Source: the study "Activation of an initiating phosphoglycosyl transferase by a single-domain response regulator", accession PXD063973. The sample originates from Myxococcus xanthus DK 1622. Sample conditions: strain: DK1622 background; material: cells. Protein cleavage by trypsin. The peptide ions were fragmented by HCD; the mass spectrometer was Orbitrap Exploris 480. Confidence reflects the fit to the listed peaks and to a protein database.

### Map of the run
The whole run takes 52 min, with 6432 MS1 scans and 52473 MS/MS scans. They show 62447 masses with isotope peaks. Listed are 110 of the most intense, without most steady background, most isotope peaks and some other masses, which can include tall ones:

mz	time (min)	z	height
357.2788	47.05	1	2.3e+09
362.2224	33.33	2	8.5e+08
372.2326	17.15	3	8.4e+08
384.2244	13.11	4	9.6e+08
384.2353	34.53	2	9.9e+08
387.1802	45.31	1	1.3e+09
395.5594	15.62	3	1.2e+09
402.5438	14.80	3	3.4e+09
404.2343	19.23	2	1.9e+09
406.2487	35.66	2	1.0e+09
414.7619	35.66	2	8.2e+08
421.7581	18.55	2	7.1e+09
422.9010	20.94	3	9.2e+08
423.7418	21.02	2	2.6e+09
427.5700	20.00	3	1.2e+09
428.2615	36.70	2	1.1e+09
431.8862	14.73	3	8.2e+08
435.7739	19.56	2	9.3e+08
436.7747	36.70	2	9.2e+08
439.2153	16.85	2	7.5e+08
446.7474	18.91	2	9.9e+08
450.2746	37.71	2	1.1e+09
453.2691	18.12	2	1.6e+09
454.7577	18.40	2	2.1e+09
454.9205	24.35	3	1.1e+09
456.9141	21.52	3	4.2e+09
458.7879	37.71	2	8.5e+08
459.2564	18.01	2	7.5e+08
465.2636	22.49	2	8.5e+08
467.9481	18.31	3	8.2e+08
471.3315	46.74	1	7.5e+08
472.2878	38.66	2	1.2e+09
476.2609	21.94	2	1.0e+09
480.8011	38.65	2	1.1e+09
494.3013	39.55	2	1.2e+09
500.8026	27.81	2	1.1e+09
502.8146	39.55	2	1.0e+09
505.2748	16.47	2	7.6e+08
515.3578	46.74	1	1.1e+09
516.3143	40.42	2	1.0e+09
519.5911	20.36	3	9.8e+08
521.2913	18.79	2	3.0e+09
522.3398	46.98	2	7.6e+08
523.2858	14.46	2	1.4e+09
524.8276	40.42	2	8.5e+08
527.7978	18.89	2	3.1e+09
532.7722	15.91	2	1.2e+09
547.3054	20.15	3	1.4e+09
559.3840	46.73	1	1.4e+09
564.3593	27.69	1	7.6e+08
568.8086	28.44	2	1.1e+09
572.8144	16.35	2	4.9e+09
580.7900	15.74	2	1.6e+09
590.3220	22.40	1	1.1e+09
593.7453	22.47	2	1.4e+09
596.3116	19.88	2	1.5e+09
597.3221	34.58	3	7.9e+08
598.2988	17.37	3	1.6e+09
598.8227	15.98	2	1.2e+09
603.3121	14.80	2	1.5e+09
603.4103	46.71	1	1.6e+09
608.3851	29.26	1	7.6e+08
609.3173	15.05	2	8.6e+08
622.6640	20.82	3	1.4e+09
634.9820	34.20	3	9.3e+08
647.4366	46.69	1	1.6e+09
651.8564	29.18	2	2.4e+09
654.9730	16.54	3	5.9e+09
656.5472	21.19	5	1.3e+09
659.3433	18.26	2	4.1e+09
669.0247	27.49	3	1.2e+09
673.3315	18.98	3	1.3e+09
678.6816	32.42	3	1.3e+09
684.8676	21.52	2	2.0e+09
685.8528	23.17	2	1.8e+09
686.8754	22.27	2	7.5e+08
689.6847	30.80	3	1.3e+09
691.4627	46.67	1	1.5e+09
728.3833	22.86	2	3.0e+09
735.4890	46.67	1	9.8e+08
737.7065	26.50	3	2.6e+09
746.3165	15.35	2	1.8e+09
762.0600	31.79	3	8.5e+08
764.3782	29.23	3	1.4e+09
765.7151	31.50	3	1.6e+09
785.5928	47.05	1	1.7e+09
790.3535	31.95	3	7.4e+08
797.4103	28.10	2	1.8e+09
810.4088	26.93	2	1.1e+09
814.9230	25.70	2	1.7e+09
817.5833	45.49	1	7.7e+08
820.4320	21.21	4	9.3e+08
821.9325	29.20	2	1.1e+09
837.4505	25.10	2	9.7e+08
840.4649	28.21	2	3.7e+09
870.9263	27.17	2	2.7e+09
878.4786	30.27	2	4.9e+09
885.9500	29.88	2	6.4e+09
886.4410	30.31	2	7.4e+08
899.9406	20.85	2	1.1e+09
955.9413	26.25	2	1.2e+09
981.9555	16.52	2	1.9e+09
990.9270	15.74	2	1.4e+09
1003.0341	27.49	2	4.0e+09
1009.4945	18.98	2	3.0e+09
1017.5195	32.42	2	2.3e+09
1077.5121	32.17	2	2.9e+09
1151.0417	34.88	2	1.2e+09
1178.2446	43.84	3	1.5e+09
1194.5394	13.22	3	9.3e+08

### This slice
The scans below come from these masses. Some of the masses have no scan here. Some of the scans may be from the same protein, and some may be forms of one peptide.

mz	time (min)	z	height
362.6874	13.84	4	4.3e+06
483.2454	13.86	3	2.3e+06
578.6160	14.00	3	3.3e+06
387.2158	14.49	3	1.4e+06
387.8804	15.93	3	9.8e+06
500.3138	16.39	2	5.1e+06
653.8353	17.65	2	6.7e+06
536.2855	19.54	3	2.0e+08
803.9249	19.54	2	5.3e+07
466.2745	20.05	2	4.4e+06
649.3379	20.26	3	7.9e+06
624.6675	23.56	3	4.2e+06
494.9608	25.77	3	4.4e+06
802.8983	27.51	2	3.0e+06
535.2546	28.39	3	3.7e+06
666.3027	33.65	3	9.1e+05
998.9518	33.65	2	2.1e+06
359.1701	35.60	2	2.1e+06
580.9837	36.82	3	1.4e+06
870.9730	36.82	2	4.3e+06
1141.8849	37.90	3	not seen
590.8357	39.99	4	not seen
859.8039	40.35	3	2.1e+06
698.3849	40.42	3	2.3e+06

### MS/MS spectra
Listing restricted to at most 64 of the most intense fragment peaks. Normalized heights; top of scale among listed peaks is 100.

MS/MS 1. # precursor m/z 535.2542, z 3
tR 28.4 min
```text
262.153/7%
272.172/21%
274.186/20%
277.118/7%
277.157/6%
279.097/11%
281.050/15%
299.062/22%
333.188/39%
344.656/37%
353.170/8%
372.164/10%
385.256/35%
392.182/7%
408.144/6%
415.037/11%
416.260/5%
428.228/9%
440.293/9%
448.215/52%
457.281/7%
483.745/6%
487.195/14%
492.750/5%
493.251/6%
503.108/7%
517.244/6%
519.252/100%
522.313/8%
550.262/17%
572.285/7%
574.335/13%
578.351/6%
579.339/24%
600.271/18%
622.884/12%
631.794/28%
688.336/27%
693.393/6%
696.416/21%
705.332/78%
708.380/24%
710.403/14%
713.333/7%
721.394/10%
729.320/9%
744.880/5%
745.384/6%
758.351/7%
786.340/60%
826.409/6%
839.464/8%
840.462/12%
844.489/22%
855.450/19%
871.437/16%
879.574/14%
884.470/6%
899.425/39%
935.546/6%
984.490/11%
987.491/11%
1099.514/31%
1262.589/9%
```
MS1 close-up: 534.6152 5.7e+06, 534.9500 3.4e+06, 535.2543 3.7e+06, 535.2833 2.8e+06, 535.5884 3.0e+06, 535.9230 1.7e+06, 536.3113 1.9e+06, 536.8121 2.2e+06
Peak identities: 262.153 [y2], 333.188 [y3], 448.215 [y4], 519.252 [y5], 705.332 [y6], 353.170 [y6 2+], 372.164 [b3], 487.195 [b4], 729.320 [b6], 786.340 [b7], 899.425 [b8], 344.656 [y6-NH3 2+], 758.351 [y13-NH3 2+], 279.097 [internal-YD], 392.182 [internal-YDL], 428.228 [internal-GLWA]
Sequence: AHYDLEGLWADASR (99%)
Source protein: Ribosomal silencing factor RsfS (rsfS, Q1DCX4)

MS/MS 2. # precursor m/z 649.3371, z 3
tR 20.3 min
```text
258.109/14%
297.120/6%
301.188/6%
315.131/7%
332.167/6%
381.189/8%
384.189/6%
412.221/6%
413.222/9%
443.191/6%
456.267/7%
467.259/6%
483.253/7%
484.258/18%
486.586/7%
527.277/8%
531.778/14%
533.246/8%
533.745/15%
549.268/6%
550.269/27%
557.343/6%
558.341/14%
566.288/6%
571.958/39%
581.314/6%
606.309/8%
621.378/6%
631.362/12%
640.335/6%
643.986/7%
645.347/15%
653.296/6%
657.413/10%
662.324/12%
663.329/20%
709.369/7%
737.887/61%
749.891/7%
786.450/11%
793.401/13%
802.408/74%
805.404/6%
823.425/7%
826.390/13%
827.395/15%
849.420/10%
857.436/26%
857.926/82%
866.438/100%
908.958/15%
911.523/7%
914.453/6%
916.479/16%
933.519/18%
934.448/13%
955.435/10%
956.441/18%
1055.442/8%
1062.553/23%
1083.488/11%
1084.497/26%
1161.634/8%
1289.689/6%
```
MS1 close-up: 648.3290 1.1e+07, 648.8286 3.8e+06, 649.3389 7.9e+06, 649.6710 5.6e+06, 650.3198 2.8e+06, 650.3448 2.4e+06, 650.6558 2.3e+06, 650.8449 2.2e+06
Peak identities: 301.188 [y3], 558.341 [y5], 657.413 [y6], 786.450 [y7], 933.519 [y8], 467.259 [y8 2+], 1062.553 [y9], 531.778 [y9 2+], 1161.634 [y10], 581.314 [y10 2+], 1289.689 [y11], 645.347 [y11 2+], 709.369 [y12 2+], 737.887 [y13 2+], 802.408 [y14 2+], 866.438 [y15 2+], 823.425 [b14 2+], 916.479 [y8-NH3], 793.401 [y14-H2O 2+], 857.436 [y15-H2O 2+], 857.926 [y15-NH3 2+], 914.453 [y16-NH3 2+], 258.109 [internal-QE], 297.120 [internal-QEG-H2O], 315.131 [internal-QEG], 443.191 [internal-QEGQ]
Sequence: TLQEGQQVEFEVTRGPK (99%)
Source protein: a variant or close relative of Cold-shock protein CspD (cspD, Q1D6F1)

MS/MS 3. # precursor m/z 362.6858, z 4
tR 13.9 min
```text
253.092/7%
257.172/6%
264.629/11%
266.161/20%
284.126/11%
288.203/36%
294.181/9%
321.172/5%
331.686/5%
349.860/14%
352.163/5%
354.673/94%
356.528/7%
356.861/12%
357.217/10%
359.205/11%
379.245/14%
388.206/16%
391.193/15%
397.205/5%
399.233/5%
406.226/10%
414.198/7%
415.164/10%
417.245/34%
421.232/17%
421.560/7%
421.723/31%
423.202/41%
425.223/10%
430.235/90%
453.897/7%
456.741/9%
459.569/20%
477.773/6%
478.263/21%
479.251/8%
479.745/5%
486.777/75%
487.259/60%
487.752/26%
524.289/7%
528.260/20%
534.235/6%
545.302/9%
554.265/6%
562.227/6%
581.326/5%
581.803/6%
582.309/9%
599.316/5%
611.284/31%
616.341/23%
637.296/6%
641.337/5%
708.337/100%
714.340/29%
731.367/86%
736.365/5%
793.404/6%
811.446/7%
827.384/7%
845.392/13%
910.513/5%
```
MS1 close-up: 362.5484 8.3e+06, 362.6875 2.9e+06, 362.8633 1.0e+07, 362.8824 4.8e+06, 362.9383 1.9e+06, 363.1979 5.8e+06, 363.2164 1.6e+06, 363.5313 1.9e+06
Peak identities: 391.193 [y3], 528.260 [y4], 264.629 [y4 2+], 641.337 [y5], 321.172 [y5 2+], 811.446 [y7], 406.226 [y7 2+], 910.513 [y8], 524.289 [y9 2+], 349.860 [y9 3+], 581.803 [y10 2+], 388.206 [y10 3+], 421.232 [y11 3+], 459.569 [y12 3+], 637.296 [b6], 708.337 [b7], 354.673 [b7 2+], 352.163 [internal-VDH], 423.202 [internal-DHVA], 582.309 [y10 2+ isotope]
Sequence: ADVDHVAVLHSER (99%)
Source protein: EAL domain protein (MXAN_2530, Q1D9C4)
Probable co-eluting peptide: IKHPGEMFK (3+), giving 294.181 [y2], 379.245 [b3], 425.223 [y3], 554.265 [y4], 611.284 [y5], 793.404 [b7]

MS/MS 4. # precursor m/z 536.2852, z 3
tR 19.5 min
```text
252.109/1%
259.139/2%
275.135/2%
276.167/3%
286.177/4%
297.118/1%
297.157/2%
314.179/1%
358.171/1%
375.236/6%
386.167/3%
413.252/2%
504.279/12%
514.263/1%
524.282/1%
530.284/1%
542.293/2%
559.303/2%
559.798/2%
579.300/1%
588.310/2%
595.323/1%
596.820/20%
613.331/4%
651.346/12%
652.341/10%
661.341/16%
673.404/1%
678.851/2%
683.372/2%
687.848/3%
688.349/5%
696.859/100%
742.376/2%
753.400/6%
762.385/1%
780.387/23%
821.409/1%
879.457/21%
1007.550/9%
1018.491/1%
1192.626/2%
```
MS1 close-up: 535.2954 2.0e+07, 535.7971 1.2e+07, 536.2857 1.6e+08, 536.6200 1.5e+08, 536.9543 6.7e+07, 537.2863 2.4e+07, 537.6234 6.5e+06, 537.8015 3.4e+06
Peak identities: 276.167 [y2], 375.236 [y3], 504.279 [y4], 651.346 [y5], 780.387 [y6], 879.457 [y7], 1007.550 [y8], 1192.626 [y10], 596.820 [y10 2+], 661.341 [y11 2+], 696.859 [y12 2+], 753.400 [y13 2+], 286.177 [b3], 259.139 [y2-NH3], 762.385 [y6-H2O], 559.303 [y9-H2O 2+], 559.798 [y9-NH3 2+], 588.310 [y10-NH3 2+], 652.341 [y11-H2O 2+], 687.848 [y12-H2O 2+], 688.349 [y12-NH3 2+], 530.284 [precursor-H2O 3+], 386.167 [internal-AEGQ], 413.252 [internal-GQKV]
Sequence: TLAEGQKVEFEVTR (99%)
Source protein: a variant or close relative of Cold-shock protein CspD (cspD, Q1D6F1)

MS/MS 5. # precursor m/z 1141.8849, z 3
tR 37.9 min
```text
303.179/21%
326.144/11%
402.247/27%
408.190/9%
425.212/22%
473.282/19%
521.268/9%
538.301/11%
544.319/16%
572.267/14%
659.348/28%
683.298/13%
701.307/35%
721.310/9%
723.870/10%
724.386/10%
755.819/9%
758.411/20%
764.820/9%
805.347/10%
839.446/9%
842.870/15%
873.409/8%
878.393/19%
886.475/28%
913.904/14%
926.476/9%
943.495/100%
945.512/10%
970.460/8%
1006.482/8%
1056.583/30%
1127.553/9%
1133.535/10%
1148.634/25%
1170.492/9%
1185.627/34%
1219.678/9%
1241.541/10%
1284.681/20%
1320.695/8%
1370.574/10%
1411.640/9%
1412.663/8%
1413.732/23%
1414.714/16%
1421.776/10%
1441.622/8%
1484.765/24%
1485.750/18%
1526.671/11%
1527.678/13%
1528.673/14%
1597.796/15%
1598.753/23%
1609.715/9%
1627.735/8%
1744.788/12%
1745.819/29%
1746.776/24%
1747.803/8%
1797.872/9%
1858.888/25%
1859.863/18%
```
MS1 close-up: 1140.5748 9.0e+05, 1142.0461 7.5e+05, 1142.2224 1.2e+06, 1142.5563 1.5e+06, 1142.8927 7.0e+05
Peak identities: 303.179 [y2], 402.247 [y3], 473.282 [y4], 544.319 [y5], 659.348 [y6], 758.411 [y7], 886.475 [y8], 943.495 [y9], 1056.583 [y10], 1185.627 [y11], 1284.681 [y12], 1413.732 [y13], 1484.765 [y14], 572.267 [b6], 701.307 [b7], 1170.492 [b11], 1241.541 [b12], 1370.574 [b13], 1441.622 [b14], 1627.735 [b16], 926.476 [y9-NH3], 425.212 [b5-H2O], 683.298 [b7-H2O], 1609.715 [b16-H2O]
Sequence: AAAQTEEPDEQAEASVGAALAEVELGQVDAAVQR (99%)
Source protein: Tetratricopeptide repeat protein (MXAN_4561, Q1D3P4)

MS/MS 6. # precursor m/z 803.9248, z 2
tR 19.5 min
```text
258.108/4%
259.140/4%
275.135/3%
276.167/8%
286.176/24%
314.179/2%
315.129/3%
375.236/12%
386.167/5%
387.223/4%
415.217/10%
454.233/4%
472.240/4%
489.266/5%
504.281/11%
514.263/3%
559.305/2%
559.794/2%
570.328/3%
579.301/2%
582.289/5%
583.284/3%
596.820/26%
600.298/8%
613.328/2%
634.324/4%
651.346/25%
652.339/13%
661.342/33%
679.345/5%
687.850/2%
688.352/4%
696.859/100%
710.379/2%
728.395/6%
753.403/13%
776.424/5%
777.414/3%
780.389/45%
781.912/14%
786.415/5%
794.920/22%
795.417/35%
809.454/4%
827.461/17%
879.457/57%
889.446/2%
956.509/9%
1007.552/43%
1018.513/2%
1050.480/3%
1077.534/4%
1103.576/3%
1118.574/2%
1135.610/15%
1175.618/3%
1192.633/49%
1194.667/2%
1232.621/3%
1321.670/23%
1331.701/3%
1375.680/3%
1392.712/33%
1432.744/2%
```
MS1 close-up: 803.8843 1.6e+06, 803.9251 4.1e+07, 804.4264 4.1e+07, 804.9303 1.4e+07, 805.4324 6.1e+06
The same neutral mass as scan 4, in a different charge state and at about the same time. Shared peaks include scan 4's y6, y7, y8, y10, y10 2+, y11 2+, y12 2+ and y13 2+.
Peak identities: 276.167 [y2], 375.236 [y3], 504.281 [y4], 651.346 [y5], 780.389 [y6], 879.457 [y7], 1007.552 [y8], 1135.610 [y9], 1192.633 [y10], 596.820 [y10 2+], 1321.670 [y11], 661.342 [y11 2+], 1392.712 [y12], 696.859 [y12 2+], 753.403 [y13 2+], 286.176 [b3], 415.217 [b4], 472.240 [b5], 600.298 [b6], 728.395 [b7], 827.461 [b8], 956.509 [b9], 1103.576 [b10], 1232.621 [b11], 1432.744 [b13], 259.140 [y2-NH3], 634.324 [y5-NH3], 1118.574 [y9-NH3], 559.305 [y9-H2O 2+], 559.794 [y9-NH3 2+], 652.339 [y11-H2O 2+], 1375.680 [y12-NH3], 687.850 [y12-H2O 2+], 688.352 [y12-NH3 2+], 454.233 [b5-H2O], 582.289 [b6-H2O], 710.379 [b7-H2O], 809.454 [b8-H2O], 387.223 [a4], 794.920 [precursor-H2O 2+], 795.417 [precursor-NH3 2+], 258.108 [internal-AEG], 315.129 [internal-EGQ], 386.167 [internal-AEGQ]
Sequence: TLAEGQKVEFEVTR (99%)
Source protein: a variant or close relative of Cold-shock protein CspD (cspD, Q1D6F1)

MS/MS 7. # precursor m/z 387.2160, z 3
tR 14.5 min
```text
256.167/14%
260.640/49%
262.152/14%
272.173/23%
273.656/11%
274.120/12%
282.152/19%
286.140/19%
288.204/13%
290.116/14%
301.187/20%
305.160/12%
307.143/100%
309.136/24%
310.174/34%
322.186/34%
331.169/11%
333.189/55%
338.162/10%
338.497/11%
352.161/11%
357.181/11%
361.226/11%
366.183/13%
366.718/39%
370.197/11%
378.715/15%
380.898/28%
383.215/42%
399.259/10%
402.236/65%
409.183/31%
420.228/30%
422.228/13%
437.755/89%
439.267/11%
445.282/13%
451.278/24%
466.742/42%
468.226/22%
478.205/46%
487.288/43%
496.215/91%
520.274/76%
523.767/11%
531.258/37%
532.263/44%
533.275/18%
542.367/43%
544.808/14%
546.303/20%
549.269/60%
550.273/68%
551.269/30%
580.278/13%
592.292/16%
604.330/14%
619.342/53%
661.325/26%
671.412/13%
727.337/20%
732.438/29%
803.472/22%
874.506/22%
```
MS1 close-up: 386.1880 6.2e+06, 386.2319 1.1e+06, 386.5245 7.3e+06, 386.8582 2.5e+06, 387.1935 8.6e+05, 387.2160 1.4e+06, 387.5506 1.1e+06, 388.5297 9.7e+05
Peak identities: 383.215 [y3], 520.274 [y4], 260.640 [y4 2+], 619.342 [y5], 310.174 [y5 2+], 732.438 [y6], 366.718 [y6 2+], 803.472 [y7], 402.236 [y7 2+], 874.506 [y8], 437.755 [y8 2+], 487.288 [y9 2+], 544.808 [y10 2+], 286.140 [b3], 357.181 [b4], 366.183 [y3-NH3], 256.167 [internal-AAL]
Sequence: ADVAALVHHAR (99%)
Source protein: DNA-directed DNA polymerase (holA, Q1D8K5)

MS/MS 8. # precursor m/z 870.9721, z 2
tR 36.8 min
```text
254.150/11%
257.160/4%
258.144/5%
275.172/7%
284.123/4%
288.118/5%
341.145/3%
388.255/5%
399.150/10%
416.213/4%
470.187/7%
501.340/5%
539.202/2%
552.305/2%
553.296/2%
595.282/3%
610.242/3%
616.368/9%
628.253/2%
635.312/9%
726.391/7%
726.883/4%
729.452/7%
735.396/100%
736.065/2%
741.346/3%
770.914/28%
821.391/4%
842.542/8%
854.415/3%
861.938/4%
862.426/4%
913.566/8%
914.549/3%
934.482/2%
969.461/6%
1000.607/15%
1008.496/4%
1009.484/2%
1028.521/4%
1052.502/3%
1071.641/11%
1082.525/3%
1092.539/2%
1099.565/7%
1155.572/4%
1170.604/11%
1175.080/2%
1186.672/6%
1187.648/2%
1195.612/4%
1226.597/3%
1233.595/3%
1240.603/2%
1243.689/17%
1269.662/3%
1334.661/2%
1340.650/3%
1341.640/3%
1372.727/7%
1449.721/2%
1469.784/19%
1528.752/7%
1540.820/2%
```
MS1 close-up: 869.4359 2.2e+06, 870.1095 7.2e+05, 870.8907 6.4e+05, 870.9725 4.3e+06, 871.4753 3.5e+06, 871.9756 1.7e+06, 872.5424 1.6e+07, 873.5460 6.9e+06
Peak identities: 275.172 [y2], 388.255 [y3], 501.340 [y4], 616.368 [y5], 729.452 [y6], 842.542 [y7], 913.566 [y8], 1000.607 [y9], 1071.641 [y10], 1186.672 [y11], 1243.689 [y12], 1372.727 [y13], 1469.784 [y14], 735.396 [y14 2+], 1540.820 [y15], 770.914 [y15 2+], 741.346 [b8], 1240.603 [b13], 257.160 [y2-H2O], 258.144 [y2-NH3], 726.391 [y14-H2O 2+], 726.883 [y14-NH3 2+], 254.150 [b3-H2O], 284.123 [internal-PEG], 399.150 [internal-PEGD], 470.187 [internal-PEGDA]
Sequence: ISAPEGDASALLDLIQK (99%)
Source protein: DNA-directed DNA polymerase (holA, Q1D8K5)

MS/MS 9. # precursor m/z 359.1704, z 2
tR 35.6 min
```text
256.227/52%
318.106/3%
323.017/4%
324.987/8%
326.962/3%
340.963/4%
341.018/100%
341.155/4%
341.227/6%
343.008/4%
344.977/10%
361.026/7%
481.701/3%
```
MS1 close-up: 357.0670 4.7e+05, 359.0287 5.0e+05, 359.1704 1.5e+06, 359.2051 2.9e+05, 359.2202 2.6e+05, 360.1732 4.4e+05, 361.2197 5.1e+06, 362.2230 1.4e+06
Peak identities: none
Sequence: not identified

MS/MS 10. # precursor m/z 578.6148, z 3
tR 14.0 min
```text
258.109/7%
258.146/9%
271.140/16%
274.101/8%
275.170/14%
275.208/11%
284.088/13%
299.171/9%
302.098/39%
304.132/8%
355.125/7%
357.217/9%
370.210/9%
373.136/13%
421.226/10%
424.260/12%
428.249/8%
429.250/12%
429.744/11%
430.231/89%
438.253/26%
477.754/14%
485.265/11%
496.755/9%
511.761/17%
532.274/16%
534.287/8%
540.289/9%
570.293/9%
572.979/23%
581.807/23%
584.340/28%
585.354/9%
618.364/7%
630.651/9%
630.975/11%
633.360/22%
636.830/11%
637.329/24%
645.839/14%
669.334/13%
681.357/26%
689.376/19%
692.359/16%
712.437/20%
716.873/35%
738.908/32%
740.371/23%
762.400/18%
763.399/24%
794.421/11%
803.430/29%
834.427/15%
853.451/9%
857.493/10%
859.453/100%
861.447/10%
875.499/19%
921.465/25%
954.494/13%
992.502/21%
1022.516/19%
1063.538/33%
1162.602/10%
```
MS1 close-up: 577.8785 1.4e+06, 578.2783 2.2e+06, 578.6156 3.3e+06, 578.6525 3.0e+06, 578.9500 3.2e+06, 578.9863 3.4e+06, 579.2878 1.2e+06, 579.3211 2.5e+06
Peak identities: 275.208 [y2], 534.287 [y5], 692.359 [y7], 763.399 [y8], 834.427 [y9], 921.465 [y10], 992.502 [y11], 496.755 [y11 2+], 1063.538 [y12], 532.274 [y12 2+], 1162.602 [y13], 581.807 [y13 2+], 645.839 [y14 2+], 681.357 [y15 2+], 716.873 [y16 2+], 302.098 [b3], 373.136 [b4], 429.250 [y4-H2O], 430.231 [y4-NH3], 636.830 [y14-H2O 2+], 637.329 [y14-NH3 2+], 284.088 [b3-H2O], 355.125 [b4-H2O], 274.101 [a3], 258.109 [internal-GEA], 271.140 [internal-AAQ], 299.171 [internal-AQV], 370.210 [internal-AAQV]
Sequence: DGEAAQVAASAASASGDKK (99%)
Source protein: Tetratricopeptide repeat protein (MXAN_4561, Q1D3P4)
Probable co-eluting peptide: MATLAEHVER (2+), giving 304.132 [b3], 540.289 [y4], 669.334 [y5], 740.371 [y6], 853.451 [y7]

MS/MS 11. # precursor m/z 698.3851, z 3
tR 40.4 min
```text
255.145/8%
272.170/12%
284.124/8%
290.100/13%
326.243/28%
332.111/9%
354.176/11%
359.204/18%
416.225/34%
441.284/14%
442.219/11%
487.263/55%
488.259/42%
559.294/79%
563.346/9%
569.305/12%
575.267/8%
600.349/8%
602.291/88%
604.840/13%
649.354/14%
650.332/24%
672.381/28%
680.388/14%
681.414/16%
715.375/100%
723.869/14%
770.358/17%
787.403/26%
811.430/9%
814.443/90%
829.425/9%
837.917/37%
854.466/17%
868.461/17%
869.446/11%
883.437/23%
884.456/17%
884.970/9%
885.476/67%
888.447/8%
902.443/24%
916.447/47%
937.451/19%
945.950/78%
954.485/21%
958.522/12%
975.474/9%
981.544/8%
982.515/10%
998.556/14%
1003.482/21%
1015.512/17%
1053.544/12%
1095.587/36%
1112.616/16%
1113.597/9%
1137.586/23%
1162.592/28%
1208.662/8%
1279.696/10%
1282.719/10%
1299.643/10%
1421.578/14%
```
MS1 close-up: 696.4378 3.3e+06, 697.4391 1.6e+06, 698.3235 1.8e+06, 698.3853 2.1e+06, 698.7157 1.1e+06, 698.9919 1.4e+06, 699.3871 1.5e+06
Peak identities: 272.170 [y2], 359.204 [y3], 416.225 [y4], 487.263 [y5], 602.291 [y6], 715.375 [y7], 814.443 [y8], 885.476 [y9], 998.556 [y10], 1112.616 [y11], 1282.719 [y13], 884.456 [y18 2+], 326.243 [b3], 680.388 [b7], 811.430 [b8], 868.461 [b9], 981.544 [b10], 1095.587 [b11], 1208.662 [b12], 1279.696 [b13], 255.145 [y2-NH3], 604.840 [y12-NH3 2+], 284.124 [internal-PDA]
Sequence: LLVPDAAMGLNLAVLDAGSPR (99%)
Source protein: DNA-directed DNA polymerase (holA, Q1D8K5)
Probable co-eluting peptide: SDSEDLFHFVEDIANQAR (3+), giving 290.100 [b3], 488.259 [y4], 559.294 [y5], 672.381 [y6], 787.403 [y7], 916.447 [y8], 1015.512 [y9], 1162.592 [y10], 1299.643 [y11], 1421.578 [b12]

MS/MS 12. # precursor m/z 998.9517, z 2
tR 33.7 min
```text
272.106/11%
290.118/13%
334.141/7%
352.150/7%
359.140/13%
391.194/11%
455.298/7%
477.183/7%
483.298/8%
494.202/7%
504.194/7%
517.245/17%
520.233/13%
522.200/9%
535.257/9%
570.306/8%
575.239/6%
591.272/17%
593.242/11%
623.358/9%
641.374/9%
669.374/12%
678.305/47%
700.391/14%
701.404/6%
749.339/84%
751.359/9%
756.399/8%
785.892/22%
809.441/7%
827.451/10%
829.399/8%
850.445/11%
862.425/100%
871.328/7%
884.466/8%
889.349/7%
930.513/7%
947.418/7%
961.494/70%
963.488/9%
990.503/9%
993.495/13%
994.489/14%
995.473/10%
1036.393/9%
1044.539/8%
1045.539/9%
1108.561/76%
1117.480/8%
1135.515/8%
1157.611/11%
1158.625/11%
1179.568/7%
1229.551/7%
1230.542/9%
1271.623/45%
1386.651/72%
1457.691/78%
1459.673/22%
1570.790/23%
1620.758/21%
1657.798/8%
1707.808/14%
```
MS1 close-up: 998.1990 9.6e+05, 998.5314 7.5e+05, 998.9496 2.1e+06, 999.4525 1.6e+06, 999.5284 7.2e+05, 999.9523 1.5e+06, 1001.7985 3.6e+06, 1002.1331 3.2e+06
Peak identities: 391.194 [y3], 520.233 [y4], 591.272 [y5], 678.305 [y6], 749.339 [y7], 862.425 [y8], 961.494 [y9], 1108.561 [y10], 1271.623 [y11], 1386.651 [y12], 1457.691 [y13], 1620.758 [y14], 290.118 [b3], 889.349 [b8], 1036.393 [b9], 272.106 [b3-H2O], 359.140 [b4-H2O], 522.200 [b5-H2O], 593.242 [b6-H2O], 871.328 [b8-H2O], 1117.480 [b10-H2O], 1230.542 [b11-H2O], 1459.673 [b14-H2O], 334.141 [internal-TSY-H2O], 352.150 [internal-TSY]
Sequence: GMTSYADYFVIASAETDR (99%)
Source protein: Ribosomal silencing factor RsfS (rsfS, Q1DCX4)

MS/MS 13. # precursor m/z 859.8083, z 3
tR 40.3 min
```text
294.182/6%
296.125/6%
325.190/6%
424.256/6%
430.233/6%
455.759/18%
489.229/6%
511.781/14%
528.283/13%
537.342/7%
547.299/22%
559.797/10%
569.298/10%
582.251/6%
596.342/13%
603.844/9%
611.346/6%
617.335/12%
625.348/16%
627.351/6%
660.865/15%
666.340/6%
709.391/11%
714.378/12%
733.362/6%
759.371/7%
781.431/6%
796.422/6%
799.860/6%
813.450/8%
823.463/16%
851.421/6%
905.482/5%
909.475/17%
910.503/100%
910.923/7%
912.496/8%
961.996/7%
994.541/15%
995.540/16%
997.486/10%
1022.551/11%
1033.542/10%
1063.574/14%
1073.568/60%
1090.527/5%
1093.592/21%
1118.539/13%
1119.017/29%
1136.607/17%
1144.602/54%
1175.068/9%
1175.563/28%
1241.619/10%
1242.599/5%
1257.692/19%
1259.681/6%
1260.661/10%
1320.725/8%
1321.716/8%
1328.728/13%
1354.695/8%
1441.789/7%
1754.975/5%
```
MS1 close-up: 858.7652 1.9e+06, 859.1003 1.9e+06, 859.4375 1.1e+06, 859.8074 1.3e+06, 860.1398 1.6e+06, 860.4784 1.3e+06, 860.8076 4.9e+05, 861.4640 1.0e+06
Peak identities: 294.182 [y2], 528.283 [y4], 627.351 [y5], 714.378 [y6], 813.450 [y7], 910.503 [y8], 455.759 [y8 2+], 1073.568 [y9], 1144.602 [y10], 1257.692 [y11], 1328.728 [y12], 1441.789 [y13], 325.190 [b3], 424.256 [b4], 537.342 [b5], 823.463 [b8], 1136.607 [b11], 1320.725 [b13], 796.422 [y7-NH3], 961.996 [y18-NH3 2+], 596.342 [internal-PVLTAN], 611.346 [internal-PSELAL], 617.335 [internal-PVSVAY]
Sequence: VQPVLTANPSELALAYPVSVAYFK (90%)
Source protein: Tetratricopeptide repeat protein (MXAN_4561, Q1D3P4)

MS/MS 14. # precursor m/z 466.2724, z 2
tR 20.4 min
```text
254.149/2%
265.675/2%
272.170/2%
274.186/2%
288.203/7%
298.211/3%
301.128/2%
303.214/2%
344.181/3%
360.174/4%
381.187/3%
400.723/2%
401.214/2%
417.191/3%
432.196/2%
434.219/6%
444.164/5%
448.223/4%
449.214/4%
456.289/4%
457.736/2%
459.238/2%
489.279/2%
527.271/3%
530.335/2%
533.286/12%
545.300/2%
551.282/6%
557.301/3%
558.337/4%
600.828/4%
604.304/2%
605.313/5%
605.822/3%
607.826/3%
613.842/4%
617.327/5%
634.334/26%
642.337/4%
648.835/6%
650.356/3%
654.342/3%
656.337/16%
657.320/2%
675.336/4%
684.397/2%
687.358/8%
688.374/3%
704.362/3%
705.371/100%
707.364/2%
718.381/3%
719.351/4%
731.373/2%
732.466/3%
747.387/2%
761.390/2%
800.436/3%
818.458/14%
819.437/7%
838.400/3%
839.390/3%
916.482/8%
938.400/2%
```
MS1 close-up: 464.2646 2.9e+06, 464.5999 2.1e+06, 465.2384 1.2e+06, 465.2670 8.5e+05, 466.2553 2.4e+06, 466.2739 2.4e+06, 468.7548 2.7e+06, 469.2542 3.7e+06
Peak identities: 274.186 [y2], 434.219 [y3], 533.286 [y4], 634.334 [y5], 705.371 [y6], 818.458 [y7], 298.211 [b3], 417.191 [y3-NH3], 687.358 [y6-H2O], 344.181 [y6-H2O 2+], 800.436 [y7-H2O], 400.723 [y7-H2O 2+], 401.214 [y7-NH3 2+]
Sequence: LLATVC[Carbamidomethyl]VR (99%)
Source protein: DNA-directed DNA polymerase (holA, Q1D8K5)

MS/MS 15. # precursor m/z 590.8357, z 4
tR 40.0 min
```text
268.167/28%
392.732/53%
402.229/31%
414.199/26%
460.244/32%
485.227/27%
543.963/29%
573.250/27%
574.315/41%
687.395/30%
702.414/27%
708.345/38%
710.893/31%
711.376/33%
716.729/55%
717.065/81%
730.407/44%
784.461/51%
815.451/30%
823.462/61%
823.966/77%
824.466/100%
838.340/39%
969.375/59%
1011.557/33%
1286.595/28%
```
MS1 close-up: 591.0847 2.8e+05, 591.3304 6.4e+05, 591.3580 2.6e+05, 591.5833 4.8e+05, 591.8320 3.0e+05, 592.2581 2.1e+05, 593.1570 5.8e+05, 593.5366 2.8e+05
Peak identities: none
Sequence: not identified

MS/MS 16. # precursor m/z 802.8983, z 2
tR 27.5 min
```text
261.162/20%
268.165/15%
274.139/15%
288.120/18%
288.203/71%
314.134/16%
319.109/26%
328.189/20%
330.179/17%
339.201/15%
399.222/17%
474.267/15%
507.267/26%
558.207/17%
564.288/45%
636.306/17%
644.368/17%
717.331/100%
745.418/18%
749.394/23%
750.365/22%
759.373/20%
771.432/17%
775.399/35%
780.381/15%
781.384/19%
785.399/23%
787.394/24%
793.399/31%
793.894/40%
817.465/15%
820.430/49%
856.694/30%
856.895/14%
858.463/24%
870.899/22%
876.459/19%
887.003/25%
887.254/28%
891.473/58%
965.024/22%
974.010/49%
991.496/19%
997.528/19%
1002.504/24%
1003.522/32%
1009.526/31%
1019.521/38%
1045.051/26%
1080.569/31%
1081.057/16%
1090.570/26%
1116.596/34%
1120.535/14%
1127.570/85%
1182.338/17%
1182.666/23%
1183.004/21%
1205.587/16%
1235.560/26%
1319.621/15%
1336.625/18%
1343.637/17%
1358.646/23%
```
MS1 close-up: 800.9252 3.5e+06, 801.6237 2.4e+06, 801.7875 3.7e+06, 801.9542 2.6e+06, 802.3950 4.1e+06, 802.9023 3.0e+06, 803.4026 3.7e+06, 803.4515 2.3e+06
Peak identities: 507.267 [y4], 636.306 [y5], 749.394 [y6], 820.430 [y7], 891.473 [y8], 1019.521 [y9], 1090.570 [y10], 1205.587 [y11], 1319.621 [y12], 1002.504 [y9-NH3], 268.165 [b3-H2O], 793.894 [precursor-H2O 2+]
Sequence: LATNDAQAALEAFNR (90%)
Source protein: Tetratricopeptide repeat protein (MXAN_4561, Q1D3P4)

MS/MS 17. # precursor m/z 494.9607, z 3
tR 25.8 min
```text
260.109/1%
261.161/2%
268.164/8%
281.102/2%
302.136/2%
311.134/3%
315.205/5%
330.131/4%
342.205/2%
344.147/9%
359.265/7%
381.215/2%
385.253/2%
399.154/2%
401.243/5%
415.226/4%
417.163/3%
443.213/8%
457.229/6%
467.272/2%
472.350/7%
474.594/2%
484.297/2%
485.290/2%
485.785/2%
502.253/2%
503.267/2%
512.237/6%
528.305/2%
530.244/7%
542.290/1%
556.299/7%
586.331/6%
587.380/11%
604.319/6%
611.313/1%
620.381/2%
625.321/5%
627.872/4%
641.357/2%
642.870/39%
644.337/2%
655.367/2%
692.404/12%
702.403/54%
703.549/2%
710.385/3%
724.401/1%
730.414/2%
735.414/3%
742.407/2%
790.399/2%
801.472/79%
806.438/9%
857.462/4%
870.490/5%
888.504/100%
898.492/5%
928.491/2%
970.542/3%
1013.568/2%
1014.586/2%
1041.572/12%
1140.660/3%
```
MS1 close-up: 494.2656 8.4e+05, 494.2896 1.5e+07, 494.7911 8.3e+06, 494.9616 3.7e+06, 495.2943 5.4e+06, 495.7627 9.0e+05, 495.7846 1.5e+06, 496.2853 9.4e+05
Peak identities: 315.205 [y3], 586.331 [y10 2+], 642.870 [y11 2+], 692.404 [y12 2+], 528.305 [b9 2+]
Sequence: VVLVRDPEFLAPK (90%)
Source protein: DNA-directed DNA polymerase (holA, Q1D8K5)

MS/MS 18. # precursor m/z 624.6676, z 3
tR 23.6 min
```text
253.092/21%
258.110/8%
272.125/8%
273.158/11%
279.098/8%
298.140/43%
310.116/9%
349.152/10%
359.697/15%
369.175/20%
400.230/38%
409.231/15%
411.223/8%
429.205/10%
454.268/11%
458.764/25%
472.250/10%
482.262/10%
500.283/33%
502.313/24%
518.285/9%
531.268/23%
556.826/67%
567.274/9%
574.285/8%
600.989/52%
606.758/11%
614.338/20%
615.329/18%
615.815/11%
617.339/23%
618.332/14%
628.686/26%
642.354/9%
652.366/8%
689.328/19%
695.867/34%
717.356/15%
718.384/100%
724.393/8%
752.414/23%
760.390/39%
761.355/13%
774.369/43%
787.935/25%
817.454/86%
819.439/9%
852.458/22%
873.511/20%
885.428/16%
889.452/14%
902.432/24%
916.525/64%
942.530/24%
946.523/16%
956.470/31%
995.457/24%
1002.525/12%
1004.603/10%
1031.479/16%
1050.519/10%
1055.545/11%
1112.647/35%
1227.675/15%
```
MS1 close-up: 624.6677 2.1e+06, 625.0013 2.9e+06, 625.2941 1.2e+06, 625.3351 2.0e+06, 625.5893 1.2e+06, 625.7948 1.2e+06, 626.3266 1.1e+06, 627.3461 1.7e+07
Peak identities: 502.313 [y4], 617.339 [y5], 718.384 [y6], 359.697 [y6 2+], 817.454 [y7], 409.231 [y7 2+], 916.525 [y8], 458.764 [y8 2+], 1112.647 [y10], 556.826 [y10 2+], 1227.675 [y11], 614.338 [y11 2+], 695.867 [y12 2+], 752.414 [y13 2+], 787.935 [y14 2+], 852.458 [y15 2+], 600.989 [y16 3+], 298.140 [b3], 369.175 [b4], 482.262 [b5], 956.470 [b9], 1055.545 [b10], 400.230 [y7-H2O 2+], 454.268 [a5], 279.098 [internal-YD], 411.223 [internal-PEAL], 574.285 [internal-PEALY]
Sequence: APEALYDPVVVTDAQKR (99%)
Source protein: EAL domain protein (MXAN_2530, Q1D9C4)

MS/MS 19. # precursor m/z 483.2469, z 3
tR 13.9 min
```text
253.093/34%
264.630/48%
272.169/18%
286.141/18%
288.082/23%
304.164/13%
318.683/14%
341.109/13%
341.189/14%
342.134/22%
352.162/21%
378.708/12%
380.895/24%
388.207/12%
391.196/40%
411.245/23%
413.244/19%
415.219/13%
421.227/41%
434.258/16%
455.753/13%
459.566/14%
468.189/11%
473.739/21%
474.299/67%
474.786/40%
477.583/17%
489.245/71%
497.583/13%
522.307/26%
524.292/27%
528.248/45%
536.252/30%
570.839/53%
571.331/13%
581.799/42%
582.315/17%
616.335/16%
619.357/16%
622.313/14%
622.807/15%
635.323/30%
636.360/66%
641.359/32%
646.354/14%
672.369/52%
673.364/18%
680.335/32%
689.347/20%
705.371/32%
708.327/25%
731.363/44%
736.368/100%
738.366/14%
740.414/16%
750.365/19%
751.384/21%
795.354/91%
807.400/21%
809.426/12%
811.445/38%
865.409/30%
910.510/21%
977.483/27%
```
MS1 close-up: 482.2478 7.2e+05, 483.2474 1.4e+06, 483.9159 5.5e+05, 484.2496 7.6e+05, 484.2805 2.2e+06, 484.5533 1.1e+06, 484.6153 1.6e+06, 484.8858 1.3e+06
The same neutral mass as scan 3, in a different charge state and at about the same time. Recurring here: scan 3's y4, y4 2+, y7, y8, y9 2+, y10 2+, y10 3+ and y11 3+.
Peak identities: 304.164 [y2], 391.196 [y3], 528.248 [y4], 264.630 [y4 2+], 740.414 [y6], 811.445 [y7], 910.510 [y8], 455.753 [y8 2+], 524.292 [y9 2+], 581.799 [y10 2+], 388.207 [y10 3+], 421.227 [y11 3+], 286.141 [b3], 708.327 [b7], 807.400 [b8], 680.335 [y12-NH3 2+], 352.162 [internal-VDH]
Sequence: ADVDHVAVLHSER (99%)
Source protein: EAL domain protein (MXAN_2530, Q1D9C4)
Probable co-eluting peptide: ANGDLPEDPQVHR (3+), giving 411.245 [y3], 636.360 [y5], 751.384 [y6], 977.483 [y8]

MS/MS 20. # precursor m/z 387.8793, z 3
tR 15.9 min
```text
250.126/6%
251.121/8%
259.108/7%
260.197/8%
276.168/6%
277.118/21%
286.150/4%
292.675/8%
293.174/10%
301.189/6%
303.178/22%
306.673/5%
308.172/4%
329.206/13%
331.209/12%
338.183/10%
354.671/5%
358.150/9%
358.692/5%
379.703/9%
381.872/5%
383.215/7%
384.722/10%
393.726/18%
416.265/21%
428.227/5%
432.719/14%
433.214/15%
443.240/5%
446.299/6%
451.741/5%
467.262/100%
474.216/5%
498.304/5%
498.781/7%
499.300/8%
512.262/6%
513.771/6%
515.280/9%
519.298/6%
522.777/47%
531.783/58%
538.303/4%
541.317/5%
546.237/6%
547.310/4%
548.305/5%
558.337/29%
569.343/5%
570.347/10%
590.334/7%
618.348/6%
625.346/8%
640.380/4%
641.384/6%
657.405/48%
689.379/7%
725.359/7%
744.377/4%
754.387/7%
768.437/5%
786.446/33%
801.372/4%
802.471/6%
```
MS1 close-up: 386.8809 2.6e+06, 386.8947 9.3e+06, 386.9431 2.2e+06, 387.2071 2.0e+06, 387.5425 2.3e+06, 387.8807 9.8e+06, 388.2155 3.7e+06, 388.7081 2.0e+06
Compared with scan 2, this peptide measures about 784.37 Da lighter. The peaks in common include that scan's y3, y5, y6, y7, y8 2+ and y9 2+.
Peak identities: 301.189 [y3], 558.337 [y5], 657.405 [y6], 329.206 [y6 2+], 786.446 [y7], 393.726 [y7 2+], 467.262 [y8 2+], 531.783 [y9 2+], 640.380 [y6-NH3], 768.437 [y7-H2O], 384.722 [y7-H2O 2+], 522.777 [y9-H2O 2+], 259.108 [internal-EF-H2O], 277.118 [internal-EF]
Sequence: VEFEVTRGPK (99%)
Source protein: Cold-shock protein CspD (cspD, Q1D6F1)

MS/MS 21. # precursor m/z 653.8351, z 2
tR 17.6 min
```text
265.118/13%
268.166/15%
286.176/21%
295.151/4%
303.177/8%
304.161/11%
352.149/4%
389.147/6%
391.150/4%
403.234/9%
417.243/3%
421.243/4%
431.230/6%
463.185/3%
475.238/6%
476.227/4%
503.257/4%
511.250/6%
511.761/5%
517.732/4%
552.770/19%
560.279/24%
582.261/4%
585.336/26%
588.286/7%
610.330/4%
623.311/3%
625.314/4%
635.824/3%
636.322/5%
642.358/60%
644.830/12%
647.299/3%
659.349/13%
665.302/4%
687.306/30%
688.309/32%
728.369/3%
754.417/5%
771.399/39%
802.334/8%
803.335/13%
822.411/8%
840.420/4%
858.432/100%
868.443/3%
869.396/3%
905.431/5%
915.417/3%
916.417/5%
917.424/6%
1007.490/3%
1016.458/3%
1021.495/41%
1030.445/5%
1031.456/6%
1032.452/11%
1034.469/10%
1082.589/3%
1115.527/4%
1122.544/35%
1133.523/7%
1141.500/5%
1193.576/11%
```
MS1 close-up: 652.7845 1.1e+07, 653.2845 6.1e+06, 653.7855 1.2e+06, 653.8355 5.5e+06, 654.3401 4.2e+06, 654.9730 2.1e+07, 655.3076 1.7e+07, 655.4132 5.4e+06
Peak identities: 304.161 [y2], 417.243 [y3], 585.336 [y5], 642.358 [y6], 771.399 [y7], 858.432 [y8], 1021.495 [y9], 511.250 [y9 2+], 1122.544 [y10], 1193.576 [y11], 286.176 [b3], 840.420 [y8-H2O], 552.770 [y10-H2O 2+], 588.286 [y11-H2O 2+], 268.166 [b3-H2O], 431.230 [b4-H2O], 647.299 [b6-H2O], 644.830 [precursor-H2O 2+], 265.118 [internal-TY], 352.149 [internal-TYS]
Sequence: LATYSEGPAIER (99%)
Source protein: DNA-directed DNA polymerase (holA, Q1D8K5)
Probable co-eluting peptide: AAMDLDPDGDGAR (2+), giving 303.177 [y3], 389.147 [b4], 687.306 [y7], 802.334 [y8], 915.417 [y9], 1030.445 [y10]

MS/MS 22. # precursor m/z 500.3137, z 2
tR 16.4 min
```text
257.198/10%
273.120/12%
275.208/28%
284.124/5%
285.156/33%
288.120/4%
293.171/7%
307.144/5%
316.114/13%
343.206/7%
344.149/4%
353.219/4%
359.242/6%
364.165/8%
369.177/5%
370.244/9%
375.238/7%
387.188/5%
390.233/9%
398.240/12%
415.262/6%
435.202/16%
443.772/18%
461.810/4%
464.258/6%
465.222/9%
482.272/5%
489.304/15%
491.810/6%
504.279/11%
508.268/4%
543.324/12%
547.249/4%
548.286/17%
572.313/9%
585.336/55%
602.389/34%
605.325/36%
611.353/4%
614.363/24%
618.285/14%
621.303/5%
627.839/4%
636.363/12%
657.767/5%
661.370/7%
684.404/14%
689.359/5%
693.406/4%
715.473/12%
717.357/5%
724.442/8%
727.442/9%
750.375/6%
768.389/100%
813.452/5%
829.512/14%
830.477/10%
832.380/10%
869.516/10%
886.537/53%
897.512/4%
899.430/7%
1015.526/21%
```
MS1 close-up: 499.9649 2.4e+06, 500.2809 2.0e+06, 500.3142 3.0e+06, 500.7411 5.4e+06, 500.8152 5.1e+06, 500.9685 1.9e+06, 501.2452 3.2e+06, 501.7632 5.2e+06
Peak identities: 275.208 [y2], 390.233 [y3], 489.304 [y4], 602.389 [y5], 715.473 [y6], 829.512 [y7], 415.262 [y7 2+], 886.537 [y8], 443.772 [y8 2+], 285.156 [b3], 398.240 [b4], 257.198 [y2-H2O], 869.516 [y8-NH3], 370.244 [a4]
Sequence: IGNLLVDKK (99%)
Source protein: Ribosomal silencing factor RsfS (rsfS, Q1DCX4)
Probable co-eluting peptide: LIKKPEQILAGC[Carbamidomethyl]K (3+), giving 307.144 [y2], 364.165 [y3], 435.202 [y4], 548.286 [y5], 661.370 [y6], 1015.526 [y9]

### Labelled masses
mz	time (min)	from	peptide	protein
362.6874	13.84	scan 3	ADVDHVAVLHSER	EAL domain protein (Q1D9C4)
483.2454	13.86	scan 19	ADVDHVAVLHSER	EAL domain protein (Q1D9C4)
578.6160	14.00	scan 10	DGEAAQVAASAASASGDKK	Tetratricopeptide repeat protein (Q1D3P4)
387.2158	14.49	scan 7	ADVAALVHHAR	holA
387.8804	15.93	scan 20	VEFEVTRGPK	cspD
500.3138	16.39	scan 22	IGNLLVDKK	rsfS
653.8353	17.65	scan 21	LATYSEGPAIER	holA
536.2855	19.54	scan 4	TLAEGQKVEFEVTR	a variant or close relative of cspD
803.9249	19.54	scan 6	TLAEGQKVEFEVTR	a variant or close relative of cspD
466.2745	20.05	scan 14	LLATVC[Carbamidomethyl]VR	holA
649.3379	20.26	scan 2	TLQEGQQVEFEVTRGPK	a variant or close relative of cspD
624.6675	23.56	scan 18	APEALYDPVVVTDAQKR	EAL domain protein (Q1D9C4)
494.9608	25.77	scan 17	VVLVRDPEFLAPK	holA
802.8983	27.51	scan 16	LATNDAQAALEAFNR	Tetratricopeptide repeat protein (Q1D3P4)
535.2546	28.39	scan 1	AHYDLEGLWADASR	rsfS
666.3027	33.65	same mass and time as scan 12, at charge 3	GMTSYADYFVIASAETDR	rsfS
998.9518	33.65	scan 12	GMTSYADYFVIASAETDR	rsfS
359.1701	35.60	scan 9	no label	-
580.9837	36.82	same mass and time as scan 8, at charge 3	ISAPEGDASALLDLIQK	holA
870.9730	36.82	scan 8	ISAPEGDASALLDLIQK	holA
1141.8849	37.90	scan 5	AAAQTEEPDEQAEASVGAALAEVELGQVDAAVQR	Tetratricopeptide repeat protein (Q1D3P4)
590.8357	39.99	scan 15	no label	-
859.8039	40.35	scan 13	VQPVLTANPSELALAYPVSVAYFK	Tetratricopeptide repeat protein (Q1D3P4)
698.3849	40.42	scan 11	LLVPDAAMGLNLAVLDAGSPR	holA

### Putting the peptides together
- Scans 1, 12 and 22: 3 peptides of Ribosomal silencing factor RsfS (rsfS, Q1DCX4). These scans cover residues 16-24, 35-52 and 104-117 of its 121 residues.
- Scans 2, 4, 6 and 20: 3 peptides of Cold-shock protein CspD (cspD, Q1D6F1) or of its close relatives.
- Scans 3, 18 and 19: 2 peptides of EAL domain protein (MXAN_2530, Q1D9C4). These scans cover residues 323-335 and 375-391 of its 415 residues.
- Scans 5, 10, 13 and 16: 4 peptides of Tetratricopeptide repeat protein (MXAN_4561, Q1D3P4). These scans cover residues 46-64, 111-134 and 518-566 of its 838 residues.
- Scans 7, 8, 11, 14, 17 and 21: 6 peptides of DNA-directed DNA polymerase (holA, Q1D8K5). These scans cover residues 41-61, 78-90, 171-187, 273-295 and 431-438 of its 444 residues.